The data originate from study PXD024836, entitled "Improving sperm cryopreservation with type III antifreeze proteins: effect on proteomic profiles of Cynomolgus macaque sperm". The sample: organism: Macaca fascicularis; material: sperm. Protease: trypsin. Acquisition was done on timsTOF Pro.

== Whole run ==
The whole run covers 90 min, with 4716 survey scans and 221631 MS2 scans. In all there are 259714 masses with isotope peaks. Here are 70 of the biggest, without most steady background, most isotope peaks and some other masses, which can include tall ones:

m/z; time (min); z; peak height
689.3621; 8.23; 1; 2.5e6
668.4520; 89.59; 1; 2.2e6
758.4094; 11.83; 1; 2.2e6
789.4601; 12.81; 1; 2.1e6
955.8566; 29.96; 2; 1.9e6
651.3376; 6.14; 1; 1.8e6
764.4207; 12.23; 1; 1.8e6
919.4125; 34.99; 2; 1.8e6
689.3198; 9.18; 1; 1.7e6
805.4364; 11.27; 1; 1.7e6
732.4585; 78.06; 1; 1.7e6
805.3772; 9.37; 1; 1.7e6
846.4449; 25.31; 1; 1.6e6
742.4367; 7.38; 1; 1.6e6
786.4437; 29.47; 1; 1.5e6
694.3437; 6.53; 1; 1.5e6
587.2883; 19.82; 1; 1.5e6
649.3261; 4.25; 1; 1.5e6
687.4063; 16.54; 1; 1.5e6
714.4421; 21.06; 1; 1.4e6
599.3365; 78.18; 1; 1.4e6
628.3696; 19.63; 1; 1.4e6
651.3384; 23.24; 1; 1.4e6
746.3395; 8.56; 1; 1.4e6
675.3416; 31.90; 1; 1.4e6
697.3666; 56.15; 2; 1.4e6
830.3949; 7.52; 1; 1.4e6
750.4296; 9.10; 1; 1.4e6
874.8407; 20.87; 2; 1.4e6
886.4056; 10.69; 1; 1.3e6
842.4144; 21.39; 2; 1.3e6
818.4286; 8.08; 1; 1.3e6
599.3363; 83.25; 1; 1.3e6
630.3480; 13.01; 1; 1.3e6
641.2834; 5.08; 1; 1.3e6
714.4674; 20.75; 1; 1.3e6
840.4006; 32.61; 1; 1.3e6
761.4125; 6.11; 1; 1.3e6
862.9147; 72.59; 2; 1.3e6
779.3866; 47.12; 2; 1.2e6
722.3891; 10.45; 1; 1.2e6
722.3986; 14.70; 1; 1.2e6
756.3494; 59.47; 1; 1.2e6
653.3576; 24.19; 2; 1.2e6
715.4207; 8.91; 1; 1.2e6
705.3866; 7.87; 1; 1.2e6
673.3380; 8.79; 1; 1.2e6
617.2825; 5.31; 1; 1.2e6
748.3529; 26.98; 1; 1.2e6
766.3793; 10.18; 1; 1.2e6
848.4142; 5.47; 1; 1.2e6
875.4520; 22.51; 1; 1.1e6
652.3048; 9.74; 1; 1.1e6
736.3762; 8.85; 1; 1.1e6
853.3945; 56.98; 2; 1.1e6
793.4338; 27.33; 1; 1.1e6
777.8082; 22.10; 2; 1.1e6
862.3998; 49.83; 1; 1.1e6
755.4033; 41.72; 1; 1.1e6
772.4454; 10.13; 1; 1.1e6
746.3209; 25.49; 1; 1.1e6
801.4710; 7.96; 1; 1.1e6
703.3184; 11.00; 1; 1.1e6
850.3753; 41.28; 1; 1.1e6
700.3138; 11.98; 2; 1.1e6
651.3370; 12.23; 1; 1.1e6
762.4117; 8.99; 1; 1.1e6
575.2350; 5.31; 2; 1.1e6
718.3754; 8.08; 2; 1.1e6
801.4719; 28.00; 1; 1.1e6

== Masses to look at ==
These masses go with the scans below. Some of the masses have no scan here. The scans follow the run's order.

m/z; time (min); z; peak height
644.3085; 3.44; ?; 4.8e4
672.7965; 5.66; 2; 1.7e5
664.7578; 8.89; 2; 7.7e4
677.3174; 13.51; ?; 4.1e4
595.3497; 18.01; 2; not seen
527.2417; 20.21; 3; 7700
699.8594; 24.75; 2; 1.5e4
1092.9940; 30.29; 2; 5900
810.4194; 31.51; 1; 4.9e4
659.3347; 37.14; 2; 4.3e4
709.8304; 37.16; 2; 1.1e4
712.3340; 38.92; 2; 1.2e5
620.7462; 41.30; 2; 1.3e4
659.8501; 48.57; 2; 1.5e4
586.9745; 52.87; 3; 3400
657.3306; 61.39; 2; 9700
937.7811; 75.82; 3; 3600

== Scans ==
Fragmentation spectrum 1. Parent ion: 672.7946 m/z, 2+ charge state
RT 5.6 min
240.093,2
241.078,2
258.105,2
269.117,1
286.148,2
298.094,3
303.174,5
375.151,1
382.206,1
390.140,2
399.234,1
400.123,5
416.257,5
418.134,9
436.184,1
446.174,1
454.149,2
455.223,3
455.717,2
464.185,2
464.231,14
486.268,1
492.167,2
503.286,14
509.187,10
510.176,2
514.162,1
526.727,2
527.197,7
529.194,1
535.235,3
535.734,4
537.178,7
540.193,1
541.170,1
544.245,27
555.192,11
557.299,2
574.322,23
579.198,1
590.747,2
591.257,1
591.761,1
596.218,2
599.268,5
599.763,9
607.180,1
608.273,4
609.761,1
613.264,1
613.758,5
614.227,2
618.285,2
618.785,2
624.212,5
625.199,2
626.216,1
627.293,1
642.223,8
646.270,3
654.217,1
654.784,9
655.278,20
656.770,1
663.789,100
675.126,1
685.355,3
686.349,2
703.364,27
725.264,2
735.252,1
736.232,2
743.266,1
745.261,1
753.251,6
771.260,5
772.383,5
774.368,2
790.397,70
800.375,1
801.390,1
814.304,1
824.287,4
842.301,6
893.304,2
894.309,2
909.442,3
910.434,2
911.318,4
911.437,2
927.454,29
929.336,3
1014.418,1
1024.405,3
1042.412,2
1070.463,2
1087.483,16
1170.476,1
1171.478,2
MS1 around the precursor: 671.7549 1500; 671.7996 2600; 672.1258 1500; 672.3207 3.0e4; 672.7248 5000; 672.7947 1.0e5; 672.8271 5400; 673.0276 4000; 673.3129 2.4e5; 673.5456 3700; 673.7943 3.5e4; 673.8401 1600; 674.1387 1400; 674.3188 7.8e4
Peptide matches:
1. EQC[+57.0215]HSEASLQR [very strong]
Peak identities:
  303.174 y2
  416.257 y3
  503.286 y4
  574.322 y5
  703.364 y6
  790.397 y7
  927.454 y8
  464.231 y8^2
  1087.483 y9
  544.245 y9^2
  608.273 y10^2
  258.105 b2
  418.134 b3
  555.192 b4
  642.223 b5
  771.260 b6
  842.301 b7
  929.336 b8
  1042.412 b9
  1170.476 b10
  286.148 y2-17
  399.234 y3-17
  557.299 y5-17
  685.355 y6-18
  772.383 y7-18
  909.442 y8-18
  910.434 y8-17
  455.223 y8-18^2
  455.717 y8-17^2
  1070.463 y9-17
  535.235 y9-18^2
  535.734 y9-17^2
  599.268 y10-18^2
  599.763 y10-17^2
  240.093 b2-18
  241.078 b2-17
  400.123 b3-18
  537.178 b4-18
  624.212 b5-18
  625.199 b5-17
  753.251 b6-18
  824.287 b7-18
  911.318 b8-18
  1024.405 b9-18
  390.140 a3
  527.197 a4
  614.227 a5
  743.266 a6
  814.304 a7
  1014.418 a9
  663.789 parent-18^2
  298.094 internal C[+57.0215]H

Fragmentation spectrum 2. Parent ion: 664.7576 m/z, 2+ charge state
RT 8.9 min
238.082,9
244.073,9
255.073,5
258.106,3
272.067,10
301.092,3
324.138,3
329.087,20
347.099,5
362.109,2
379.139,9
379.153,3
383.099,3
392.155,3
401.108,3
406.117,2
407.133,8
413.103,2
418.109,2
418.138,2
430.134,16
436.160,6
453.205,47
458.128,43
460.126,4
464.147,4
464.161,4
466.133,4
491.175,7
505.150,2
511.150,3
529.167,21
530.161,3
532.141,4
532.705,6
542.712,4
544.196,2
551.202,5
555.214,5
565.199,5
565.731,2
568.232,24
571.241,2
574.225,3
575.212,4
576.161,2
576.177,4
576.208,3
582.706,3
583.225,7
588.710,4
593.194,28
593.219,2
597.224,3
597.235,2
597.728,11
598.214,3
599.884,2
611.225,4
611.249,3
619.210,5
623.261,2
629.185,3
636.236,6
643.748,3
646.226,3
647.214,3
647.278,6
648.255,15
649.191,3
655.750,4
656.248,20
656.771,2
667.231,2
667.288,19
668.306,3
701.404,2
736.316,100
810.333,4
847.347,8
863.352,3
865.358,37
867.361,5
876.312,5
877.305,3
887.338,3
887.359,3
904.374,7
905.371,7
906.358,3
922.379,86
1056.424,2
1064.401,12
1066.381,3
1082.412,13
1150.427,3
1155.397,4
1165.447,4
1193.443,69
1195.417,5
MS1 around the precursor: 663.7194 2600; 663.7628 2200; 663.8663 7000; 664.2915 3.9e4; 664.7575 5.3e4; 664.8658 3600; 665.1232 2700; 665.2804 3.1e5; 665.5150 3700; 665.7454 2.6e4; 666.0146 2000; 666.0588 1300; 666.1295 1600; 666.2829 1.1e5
Peptide matches:
1. YT[-18.0106]C[+57.0215]GEAPDYDR [strong]
Peak identities:
  453.205 y3
  568.232 y4
  736.316 y6
  865.358 y7
  922.379 y8
  1082.412 y9
  1165.447 y10
  583.225 y10^2
  407.133 b3
  464.161 b4
  593.194 b5
  876.312 b8
  551.202 y4-17
  647.278 y5-18
  648.255 y5-17
  324.138 y5-18^2
  847.347 y7-18
  904.374 y8-18
  1064.401 y9-18
  532.705 y9-18^2
  574.225 y10-18^2
  646.226 b6-18
  379.139 a3
  436.160 a4
  565.199 a5
  655.750 parent-18^2
  656.248 parent-17^2
  244.073 internal T[-18.0106]C[+57.0215]
  258.106 internal GEA
  301.092 internal T[-18.0106]C[+57.0215]G
  329.087 internal C[+57.0215]GE-18
  347.099 internal C[+57.0215]GE
  418.138 internal C[+57.0215]GEA
  430.134 internal T[-18.0106]C[+57.0215]GE
  491.175 internal PDYD
  905.371 y8-18 isotope

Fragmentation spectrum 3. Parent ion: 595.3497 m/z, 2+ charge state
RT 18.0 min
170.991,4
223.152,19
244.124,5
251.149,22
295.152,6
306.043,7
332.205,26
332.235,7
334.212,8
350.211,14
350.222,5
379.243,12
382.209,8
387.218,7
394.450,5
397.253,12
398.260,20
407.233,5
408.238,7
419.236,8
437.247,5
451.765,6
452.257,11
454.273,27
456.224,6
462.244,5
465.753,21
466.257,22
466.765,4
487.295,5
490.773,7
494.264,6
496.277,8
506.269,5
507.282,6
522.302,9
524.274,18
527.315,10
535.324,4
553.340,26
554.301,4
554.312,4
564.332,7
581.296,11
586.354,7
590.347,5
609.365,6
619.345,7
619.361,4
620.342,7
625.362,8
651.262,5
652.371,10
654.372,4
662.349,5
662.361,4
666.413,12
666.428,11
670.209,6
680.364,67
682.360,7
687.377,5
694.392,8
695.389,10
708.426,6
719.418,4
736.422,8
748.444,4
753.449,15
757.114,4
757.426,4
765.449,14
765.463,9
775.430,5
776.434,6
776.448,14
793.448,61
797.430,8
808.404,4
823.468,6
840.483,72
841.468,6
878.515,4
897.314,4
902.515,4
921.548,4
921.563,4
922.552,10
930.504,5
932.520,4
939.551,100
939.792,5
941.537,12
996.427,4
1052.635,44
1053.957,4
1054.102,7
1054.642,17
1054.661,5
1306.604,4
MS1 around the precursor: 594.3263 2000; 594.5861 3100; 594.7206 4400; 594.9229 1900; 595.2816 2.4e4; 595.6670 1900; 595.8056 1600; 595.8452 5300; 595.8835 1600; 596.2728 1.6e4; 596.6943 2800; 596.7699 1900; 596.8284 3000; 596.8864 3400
Peptide matches:
1. HIVSSIVGHLK [very strong]
Peak identities:
  397.253 y3
  454.273 y4
  553.340 y5
  666.428 y6
  753.449 y7
  840.483 y8
  939.551 y9
  1052.635 y10
  251.149 b2
  350.222 b3
  437.247 b4
  524.274 b5
  736.422 b7
  793.448 b8
  930.504 b9
  465.753 b9^2
  522.302 b10^2
  379.243 y3-18
  823.468 y8-17
  921.548 y9-18
  332.205 b3-18
  419.236 b4-18
  506.269 b5-18
  619.361 b6-18
  775.430 b8-18
  223.152 a2
  765.449 a8
  902.515 a9
  586.354 parent-18^2
  387.218 internal IVSS
  407.233 internal IVGH
  466.257 b9^2 isotope

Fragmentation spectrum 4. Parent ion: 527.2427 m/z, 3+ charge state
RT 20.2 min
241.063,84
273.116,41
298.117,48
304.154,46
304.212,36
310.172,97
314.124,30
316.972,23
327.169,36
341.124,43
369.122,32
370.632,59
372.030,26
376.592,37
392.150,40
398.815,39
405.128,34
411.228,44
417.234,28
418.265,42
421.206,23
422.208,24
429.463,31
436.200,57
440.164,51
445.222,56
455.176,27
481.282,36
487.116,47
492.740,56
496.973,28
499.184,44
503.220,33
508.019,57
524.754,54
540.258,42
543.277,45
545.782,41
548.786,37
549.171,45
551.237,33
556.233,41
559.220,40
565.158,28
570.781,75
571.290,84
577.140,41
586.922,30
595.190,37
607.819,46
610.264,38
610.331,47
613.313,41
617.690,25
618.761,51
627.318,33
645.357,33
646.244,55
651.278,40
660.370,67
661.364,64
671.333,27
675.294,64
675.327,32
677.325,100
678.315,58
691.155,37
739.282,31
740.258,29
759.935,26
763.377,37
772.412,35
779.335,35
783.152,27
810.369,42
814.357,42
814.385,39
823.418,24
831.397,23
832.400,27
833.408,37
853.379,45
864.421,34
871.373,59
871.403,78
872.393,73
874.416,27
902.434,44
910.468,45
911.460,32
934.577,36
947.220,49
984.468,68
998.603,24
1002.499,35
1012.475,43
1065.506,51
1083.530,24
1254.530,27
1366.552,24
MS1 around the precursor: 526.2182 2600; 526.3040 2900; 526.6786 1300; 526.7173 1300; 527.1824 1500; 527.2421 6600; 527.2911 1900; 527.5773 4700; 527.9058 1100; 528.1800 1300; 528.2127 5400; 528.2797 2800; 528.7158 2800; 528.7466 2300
Peptide matches:
1. C[+39.9949]PGAAGVLGHHTEYK [moderate]
Peak identities:
  310.172 y2
  540.258 y4
  677.325 y5
  814.385 y6
  871.403 y7
  436.200 y7^2
  492.740 y8^2
  241.063 b2
  369.122 b4
  440.164 b5
  421.206 y3-18
  853.379 y7-18

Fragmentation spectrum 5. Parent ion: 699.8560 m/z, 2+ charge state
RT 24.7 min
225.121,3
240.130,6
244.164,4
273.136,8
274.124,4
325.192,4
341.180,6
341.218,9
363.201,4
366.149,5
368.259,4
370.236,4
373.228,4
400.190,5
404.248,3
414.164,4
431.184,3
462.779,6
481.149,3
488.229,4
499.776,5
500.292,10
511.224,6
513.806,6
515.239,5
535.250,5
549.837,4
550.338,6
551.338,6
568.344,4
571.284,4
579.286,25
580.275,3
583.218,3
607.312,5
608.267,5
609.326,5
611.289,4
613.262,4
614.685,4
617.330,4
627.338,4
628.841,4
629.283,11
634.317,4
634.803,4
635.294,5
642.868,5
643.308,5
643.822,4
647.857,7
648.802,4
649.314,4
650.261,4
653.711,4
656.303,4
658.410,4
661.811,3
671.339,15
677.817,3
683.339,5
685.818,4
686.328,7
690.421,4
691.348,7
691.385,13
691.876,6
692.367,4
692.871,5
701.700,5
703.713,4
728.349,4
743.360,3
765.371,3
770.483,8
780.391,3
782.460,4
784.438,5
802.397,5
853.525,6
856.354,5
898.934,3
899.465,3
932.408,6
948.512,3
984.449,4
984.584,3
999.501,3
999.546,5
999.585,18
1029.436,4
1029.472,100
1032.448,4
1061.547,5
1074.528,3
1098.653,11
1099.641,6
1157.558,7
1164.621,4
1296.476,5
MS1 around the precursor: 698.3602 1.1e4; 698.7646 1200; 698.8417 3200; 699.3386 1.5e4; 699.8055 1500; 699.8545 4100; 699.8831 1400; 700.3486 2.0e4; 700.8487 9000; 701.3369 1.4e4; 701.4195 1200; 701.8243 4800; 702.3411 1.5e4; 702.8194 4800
Peptide matches:
1. LQKPTC[+57.0215]GYLYR [very strong]
Peak identities:
  671.339 y5
  932.408 y7
  1029.472 y8
  515.239 y8^2
  1157.558 y9
  579.286 y9^2
  643.308 y10^2
  370.236 b3
  568.344 b5
  1061.547 b9
  634.317 y10-18^2
  634.803 y10-17^2
  225.121 b2-17
  550.338 b5-18
  691.348 parent-17^2

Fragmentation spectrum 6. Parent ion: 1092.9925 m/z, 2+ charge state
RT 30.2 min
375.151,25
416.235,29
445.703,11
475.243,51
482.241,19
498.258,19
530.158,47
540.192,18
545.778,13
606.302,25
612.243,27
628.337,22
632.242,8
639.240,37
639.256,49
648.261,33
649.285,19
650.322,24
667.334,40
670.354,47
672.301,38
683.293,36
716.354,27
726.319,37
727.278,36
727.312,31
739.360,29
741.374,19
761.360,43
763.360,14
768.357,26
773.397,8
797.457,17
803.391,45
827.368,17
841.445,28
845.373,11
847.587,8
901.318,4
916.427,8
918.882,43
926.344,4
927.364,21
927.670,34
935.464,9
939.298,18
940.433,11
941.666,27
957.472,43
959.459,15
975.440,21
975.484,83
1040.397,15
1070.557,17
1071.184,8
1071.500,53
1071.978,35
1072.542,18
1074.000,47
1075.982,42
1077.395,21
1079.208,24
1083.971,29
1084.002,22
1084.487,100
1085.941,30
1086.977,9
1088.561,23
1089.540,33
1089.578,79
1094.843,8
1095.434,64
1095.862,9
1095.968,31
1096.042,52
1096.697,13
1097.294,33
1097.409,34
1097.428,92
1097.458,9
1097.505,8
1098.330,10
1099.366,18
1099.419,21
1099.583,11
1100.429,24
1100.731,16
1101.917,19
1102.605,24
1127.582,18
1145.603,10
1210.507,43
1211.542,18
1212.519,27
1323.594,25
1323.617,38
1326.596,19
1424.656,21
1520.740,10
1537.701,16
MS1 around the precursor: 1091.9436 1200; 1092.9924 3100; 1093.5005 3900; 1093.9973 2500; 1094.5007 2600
Peptide matches:
1. ATSK[+43.0058]GC[+57.0215]ITIIGGGDTATC[+57.0215]C[+57.0215]AK [very weak]
Peak identities:
  639.256 y5
  1040.397 y10
  1097.428 y11
  1210.507 y12
  1323.594 y13
  1424.656 y14
  1537.701 y15
  648.261 b6
  761.360 b7
  975.484 b9
  1088.561 b10
  1145.603 b11
  845.373 b8-17
  957.472 b9-18
  1070.557 b10-18
  1127.582 b11-18
  975.440 b19-18^2
  1084.002 parent-18^2
  1084.487 parent-17^2

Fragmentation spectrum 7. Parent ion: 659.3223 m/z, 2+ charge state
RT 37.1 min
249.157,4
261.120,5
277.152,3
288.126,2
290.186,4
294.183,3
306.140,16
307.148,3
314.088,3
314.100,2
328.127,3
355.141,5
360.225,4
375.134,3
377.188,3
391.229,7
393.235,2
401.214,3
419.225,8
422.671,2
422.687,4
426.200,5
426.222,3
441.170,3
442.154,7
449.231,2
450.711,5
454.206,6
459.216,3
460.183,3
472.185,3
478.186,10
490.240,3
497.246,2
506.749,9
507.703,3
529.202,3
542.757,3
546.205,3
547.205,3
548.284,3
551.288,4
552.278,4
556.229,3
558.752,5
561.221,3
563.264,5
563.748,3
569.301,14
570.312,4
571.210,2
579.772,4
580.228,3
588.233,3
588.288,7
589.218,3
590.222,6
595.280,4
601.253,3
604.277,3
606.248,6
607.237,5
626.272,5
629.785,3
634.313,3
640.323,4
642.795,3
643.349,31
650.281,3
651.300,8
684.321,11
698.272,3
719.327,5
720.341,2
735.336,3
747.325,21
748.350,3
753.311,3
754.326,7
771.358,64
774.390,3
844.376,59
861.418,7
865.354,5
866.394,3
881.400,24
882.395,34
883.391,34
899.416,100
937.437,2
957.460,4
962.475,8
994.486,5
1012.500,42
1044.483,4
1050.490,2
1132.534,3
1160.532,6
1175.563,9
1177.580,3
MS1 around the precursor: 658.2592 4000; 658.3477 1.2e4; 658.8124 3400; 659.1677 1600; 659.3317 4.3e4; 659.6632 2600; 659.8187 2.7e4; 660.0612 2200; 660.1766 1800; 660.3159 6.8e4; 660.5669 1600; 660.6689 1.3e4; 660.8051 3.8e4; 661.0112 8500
Peptide matches:
1. AAYIQSDQFFK [very strong]
Peak identities:
  294.183 y2
  569.301 y4
  684.321 y5
  771.358 y6
  899.416 y7
  1012.500 y8
  506.749 y8^2
  1175.563 y9
  588.288 y9^2
  306.140 b3
  419.225 b4
  634.313 b6
  277.152 y2-17
  552.278 y4-17
  754.326 y6-17
  881.400 y7-18
  882.395 y7-17
  994.486 y8-18
  579.772 y9-17^2
  401.214 b4-18
  391.229 a4
  478.186 internal SDQF
  883.391 y7-17 isotope

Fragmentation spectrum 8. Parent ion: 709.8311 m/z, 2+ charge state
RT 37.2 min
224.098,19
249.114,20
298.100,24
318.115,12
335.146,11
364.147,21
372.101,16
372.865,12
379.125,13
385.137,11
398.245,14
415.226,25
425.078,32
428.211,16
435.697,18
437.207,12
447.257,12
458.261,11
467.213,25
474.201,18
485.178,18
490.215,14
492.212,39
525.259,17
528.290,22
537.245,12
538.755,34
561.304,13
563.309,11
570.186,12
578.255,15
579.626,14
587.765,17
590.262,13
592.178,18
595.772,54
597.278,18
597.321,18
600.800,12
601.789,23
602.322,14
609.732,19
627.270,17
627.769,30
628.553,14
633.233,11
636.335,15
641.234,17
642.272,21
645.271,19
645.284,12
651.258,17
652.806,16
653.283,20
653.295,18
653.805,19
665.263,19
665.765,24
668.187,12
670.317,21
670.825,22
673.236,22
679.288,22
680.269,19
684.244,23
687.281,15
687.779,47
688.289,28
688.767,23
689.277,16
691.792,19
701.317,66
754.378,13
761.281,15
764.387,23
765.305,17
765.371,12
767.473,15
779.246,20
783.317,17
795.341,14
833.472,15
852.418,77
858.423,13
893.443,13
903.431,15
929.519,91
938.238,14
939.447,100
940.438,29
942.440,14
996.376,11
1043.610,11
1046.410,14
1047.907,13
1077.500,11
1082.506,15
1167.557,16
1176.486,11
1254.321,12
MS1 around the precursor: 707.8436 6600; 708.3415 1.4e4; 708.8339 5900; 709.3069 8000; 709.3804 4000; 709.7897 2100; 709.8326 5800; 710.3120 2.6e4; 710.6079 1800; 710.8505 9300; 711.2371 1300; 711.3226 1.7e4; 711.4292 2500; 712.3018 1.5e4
Peptide matches:
1. LDNHSSEFNVTR [very strong]
Peak identities:
  636.335 y5
  765.371 y6
  852.418 y7
  939.447 y8
  538.755 y9^2
  595.772 y10^2
  653.295 y11^2
  783.317 b7
  765.305 b7-18
  701.317 parent-17^2

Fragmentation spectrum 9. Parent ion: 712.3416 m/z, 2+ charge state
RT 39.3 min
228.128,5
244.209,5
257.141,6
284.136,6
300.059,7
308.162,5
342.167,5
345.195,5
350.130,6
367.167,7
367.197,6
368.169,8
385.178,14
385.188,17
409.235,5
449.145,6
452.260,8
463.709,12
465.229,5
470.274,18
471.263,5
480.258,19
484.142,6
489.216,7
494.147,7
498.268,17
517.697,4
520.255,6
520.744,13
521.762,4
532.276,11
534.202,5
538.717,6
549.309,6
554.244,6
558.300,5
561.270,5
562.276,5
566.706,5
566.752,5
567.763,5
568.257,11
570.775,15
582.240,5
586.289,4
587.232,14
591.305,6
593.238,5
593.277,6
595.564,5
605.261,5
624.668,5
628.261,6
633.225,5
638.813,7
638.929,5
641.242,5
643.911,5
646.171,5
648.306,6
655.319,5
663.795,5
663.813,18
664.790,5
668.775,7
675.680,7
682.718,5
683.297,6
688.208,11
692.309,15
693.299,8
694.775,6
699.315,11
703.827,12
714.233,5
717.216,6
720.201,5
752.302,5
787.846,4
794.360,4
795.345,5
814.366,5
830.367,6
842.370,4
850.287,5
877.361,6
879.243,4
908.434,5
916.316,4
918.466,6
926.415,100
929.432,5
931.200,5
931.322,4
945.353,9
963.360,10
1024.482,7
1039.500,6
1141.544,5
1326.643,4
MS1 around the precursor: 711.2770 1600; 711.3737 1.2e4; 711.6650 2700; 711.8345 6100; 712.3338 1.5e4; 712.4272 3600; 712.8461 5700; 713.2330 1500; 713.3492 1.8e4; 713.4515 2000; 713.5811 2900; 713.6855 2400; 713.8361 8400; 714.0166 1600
Peptide matches:
1. PWTLPHC[+57.0215]QQTR [very strong]
Peak identities:
  532.276 y4
  692.309 y5
  926.415 y7
  463.709 y7^2
  1039.500 y8
  520.255 y8^2
  570.775 y9^2
  1326.643 y10
  663.813 y10^2
  284.136 b2
  385.188 b3
  498.268 b4
  367.167 b3-18
  480.258 b4-18
  470.274 a4
  703.827 parent-17^2
  752.302 internal PHC[+57.0215]QQT

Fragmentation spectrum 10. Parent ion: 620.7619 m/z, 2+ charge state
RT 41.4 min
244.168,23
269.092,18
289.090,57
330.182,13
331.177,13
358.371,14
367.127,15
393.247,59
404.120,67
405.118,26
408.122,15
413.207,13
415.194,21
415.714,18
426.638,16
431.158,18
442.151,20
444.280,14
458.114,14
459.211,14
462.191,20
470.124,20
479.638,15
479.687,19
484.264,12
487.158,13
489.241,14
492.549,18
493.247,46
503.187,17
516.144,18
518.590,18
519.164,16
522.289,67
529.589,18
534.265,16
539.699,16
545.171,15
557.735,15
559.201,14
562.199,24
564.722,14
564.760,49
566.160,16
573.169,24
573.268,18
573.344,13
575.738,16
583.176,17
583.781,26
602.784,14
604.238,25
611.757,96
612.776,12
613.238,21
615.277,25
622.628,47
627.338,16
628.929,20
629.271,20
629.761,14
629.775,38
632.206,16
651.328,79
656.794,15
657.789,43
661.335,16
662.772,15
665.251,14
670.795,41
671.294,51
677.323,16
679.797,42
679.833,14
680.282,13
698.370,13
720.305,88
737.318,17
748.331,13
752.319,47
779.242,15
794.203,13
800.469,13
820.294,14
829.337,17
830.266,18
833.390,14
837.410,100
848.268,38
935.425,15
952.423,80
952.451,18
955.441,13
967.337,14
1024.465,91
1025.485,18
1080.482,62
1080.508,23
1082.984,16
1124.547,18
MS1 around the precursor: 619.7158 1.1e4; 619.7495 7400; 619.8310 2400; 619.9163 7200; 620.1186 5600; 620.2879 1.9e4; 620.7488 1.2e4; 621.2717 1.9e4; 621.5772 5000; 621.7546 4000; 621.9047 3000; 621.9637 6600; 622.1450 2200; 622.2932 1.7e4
Peptide matches:
1. C[+57.0215]GADWEEFVK [very strong]
Peak identities:
  393.247 y3
  522.289 y4
  651.328 y5
  837.410 y6
  952.451 y7
  1080.508 y9
  289.090 b3
  404.120 b4
  848.268 b7
  935.425 y7-17
  830.266 b7-18
  611.757 parent-18^2

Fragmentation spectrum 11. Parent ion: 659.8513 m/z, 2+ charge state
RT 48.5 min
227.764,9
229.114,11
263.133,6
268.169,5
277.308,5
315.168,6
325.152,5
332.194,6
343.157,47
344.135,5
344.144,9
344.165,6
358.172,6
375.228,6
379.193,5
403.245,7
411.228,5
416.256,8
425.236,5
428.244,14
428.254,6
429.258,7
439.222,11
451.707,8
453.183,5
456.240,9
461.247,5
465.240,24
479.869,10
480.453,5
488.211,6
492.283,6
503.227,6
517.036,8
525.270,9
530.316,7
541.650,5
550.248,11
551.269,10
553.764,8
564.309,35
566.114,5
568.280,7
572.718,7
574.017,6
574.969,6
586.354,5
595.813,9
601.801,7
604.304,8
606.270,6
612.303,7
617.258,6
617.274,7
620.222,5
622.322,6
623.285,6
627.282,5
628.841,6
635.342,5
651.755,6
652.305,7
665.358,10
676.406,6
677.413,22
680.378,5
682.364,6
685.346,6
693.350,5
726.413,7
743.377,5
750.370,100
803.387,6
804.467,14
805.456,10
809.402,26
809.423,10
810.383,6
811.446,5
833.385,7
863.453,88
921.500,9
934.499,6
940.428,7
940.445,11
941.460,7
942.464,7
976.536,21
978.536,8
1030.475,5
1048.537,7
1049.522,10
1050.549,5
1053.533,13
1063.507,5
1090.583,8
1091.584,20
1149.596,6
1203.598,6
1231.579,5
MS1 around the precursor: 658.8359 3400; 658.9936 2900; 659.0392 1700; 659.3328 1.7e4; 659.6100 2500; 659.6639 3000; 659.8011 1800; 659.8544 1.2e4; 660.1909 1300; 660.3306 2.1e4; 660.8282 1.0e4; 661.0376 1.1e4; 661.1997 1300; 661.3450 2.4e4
Peptide matches:
1. VENILGEVGGGFK [very strong]
Peak identities:
  465.240 y5
  564.309 y6
  693.350 y7
  750.370 y8
  863.453 y9
  976.536 y10
  1090.583 y11
  229.114 b2
  343.157 b3
  456.240 b4
  601.801 y12-17^2
  428.244 a4

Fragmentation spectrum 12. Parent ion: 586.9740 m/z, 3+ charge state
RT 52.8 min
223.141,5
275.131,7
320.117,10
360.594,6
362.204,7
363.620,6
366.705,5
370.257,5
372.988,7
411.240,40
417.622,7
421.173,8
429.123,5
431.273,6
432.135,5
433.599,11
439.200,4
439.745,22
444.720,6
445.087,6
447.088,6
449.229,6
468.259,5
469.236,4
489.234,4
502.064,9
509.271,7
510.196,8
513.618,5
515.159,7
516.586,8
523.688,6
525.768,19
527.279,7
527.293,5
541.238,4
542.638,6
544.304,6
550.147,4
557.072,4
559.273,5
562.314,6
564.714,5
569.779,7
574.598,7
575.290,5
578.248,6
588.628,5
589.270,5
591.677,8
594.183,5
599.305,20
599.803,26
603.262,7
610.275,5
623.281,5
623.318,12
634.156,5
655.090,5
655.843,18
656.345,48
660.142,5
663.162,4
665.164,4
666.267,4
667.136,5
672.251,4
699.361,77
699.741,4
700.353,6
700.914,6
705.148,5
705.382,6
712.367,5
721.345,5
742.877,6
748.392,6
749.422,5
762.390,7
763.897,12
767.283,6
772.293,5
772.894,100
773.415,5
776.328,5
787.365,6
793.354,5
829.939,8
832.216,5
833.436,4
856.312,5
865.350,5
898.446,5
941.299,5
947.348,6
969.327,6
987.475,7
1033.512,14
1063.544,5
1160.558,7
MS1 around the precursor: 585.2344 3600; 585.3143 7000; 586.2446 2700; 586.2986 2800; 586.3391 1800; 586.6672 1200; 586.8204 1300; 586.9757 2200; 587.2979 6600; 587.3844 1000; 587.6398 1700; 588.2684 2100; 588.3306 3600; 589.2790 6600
Peptide matches:
1. TLFSLFGDVRPDVHR [very strong]
Peak identities:
  411.240 y3
  623.318 y5
  439.745 y7^2
  525.768 y9^2
  599.305 y10^2
  655.843 y11^2
  699.361 y12^2
  772.894 y13^2
  362.204 b3
  449.229 b4
  562.314 b5
  762.390 y6-17
  1033.512 y9-17
  544.304 b5-18
  748.392 b7-18
  599.803 y10^2 isotope

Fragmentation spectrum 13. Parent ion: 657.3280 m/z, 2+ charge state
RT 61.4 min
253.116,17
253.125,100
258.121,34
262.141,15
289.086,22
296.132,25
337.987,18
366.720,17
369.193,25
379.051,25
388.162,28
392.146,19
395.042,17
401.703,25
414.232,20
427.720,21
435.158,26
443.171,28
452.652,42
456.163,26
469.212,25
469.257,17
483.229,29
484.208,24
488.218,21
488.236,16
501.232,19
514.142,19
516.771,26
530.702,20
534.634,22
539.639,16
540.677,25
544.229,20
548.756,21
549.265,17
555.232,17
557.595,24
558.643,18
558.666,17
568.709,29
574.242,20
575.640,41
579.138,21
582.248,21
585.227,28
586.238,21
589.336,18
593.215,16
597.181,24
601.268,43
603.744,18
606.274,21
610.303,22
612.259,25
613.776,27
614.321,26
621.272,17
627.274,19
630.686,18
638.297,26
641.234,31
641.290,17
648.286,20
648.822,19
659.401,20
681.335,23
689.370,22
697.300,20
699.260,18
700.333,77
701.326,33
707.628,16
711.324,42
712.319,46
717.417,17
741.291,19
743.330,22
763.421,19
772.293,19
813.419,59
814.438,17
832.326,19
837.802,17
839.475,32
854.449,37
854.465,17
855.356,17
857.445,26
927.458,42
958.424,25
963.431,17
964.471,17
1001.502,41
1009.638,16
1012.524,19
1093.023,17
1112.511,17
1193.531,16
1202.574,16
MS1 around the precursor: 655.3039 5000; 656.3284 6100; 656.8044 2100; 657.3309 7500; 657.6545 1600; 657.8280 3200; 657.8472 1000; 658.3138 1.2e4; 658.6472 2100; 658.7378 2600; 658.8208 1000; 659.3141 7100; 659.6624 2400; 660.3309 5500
Peptide matches:
1. LSWNLVNSFPH [very strong]
Peak identities:
  253.125 y2
  601.268 y5
  700.333 y6
  813.419 y7
  927.458 y8
  501.232 b4
  614.321 b5
  469.212 y4-18
  548.756 y9-17^2
  369.193 b3-18
  483.229 b4-18
  484.208 b4-17
  648.822 parent-17^2

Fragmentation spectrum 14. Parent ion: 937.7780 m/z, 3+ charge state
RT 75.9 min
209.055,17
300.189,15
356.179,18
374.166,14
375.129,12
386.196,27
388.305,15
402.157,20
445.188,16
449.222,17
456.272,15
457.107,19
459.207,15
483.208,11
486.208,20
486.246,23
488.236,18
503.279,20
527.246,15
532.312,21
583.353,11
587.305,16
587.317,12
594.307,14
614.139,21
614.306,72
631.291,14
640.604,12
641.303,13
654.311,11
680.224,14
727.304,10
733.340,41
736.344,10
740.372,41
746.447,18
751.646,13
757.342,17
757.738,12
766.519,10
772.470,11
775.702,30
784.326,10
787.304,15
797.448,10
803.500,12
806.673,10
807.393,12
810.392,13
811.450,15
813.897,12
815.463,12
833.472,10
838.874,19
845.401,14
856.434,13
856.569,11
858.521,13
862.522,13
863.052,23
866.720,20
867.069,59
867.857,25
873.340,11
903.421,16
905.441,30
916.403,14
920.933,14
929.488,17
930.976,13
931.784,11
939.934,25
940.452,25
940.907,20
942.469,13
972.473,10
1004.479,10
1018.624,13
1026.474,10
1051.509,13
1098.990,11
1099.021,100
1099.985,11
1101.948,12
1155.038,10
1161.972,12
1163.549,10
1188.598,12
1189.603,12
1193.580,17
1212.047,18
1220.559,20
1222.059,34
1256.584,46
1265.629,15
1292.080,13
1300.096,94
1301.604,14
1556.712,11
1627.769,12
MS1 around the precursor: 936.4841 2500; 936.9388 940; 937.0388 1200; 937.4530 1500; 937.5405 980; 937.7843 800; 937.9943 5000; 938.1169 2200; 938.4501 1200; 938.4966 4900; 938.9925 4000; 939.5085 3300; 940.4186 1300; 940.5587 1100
Peptide matches:
1. VISADQPC[+57.0215]VDVFYQALTYVQSNHR selected as M+1 [strong]
2. VISADQ[+0.9840]PC[+57.0215]VDVFYQALTYVQSNHR [very weak]
A deamidated peptide is hard to tell from a heavier isotope of the unmodified one.
Peak identities for the leading candidate:
  641.303 y5
  740.372 y6
  1004.479 y8
  1188.598 y10
  813.897 y13^2
  1099.021 y18^2
  1220.559 y20^2
  300.189 b3
  486.246 b5
  614.306 b6
  1212.047 y20-17^2
  1189.603 y10 isotope

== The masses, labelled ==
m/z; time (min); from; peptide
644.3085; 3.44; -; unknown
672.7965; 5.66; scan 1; EQC[+57.0215]HSEASLQR
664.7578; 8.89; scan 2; YT[-18.0106]C[+57.0215]GEAPDYDR
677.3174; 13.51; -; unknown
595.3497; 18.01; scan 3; HIVSSIVGHLK
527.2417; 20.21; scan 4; C[+39.9949]PGAAGVLGHHTEYK (uncertain)
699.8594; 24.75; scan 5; LQKPTC[+57.0215]GYLYR
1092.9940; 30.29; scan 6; ATSK[+43.0058]GC[+57.0215]ITIIGGGDTATC[+57.0215]C[+57.0215]AK (only a guess)
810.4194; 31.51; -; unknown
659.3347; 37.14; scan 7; AAYIQSDQFFK
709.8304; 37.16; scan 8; LDNHSSEFNVTR
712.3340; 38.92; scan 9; PWTLPHC[+57.0215]QQTR
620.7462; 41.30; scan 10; C[+57.0215]GADWEEFVK
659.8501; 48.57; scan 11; VENILGEVGGGFK
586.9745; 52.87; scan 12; TLFSLFGDVRPDVHR
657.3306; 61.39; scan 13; LSWNLVNSFPH
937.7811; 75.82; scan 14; VISADQPC[+57.0215]VDVFYQALTYVQSNHR selected as M+1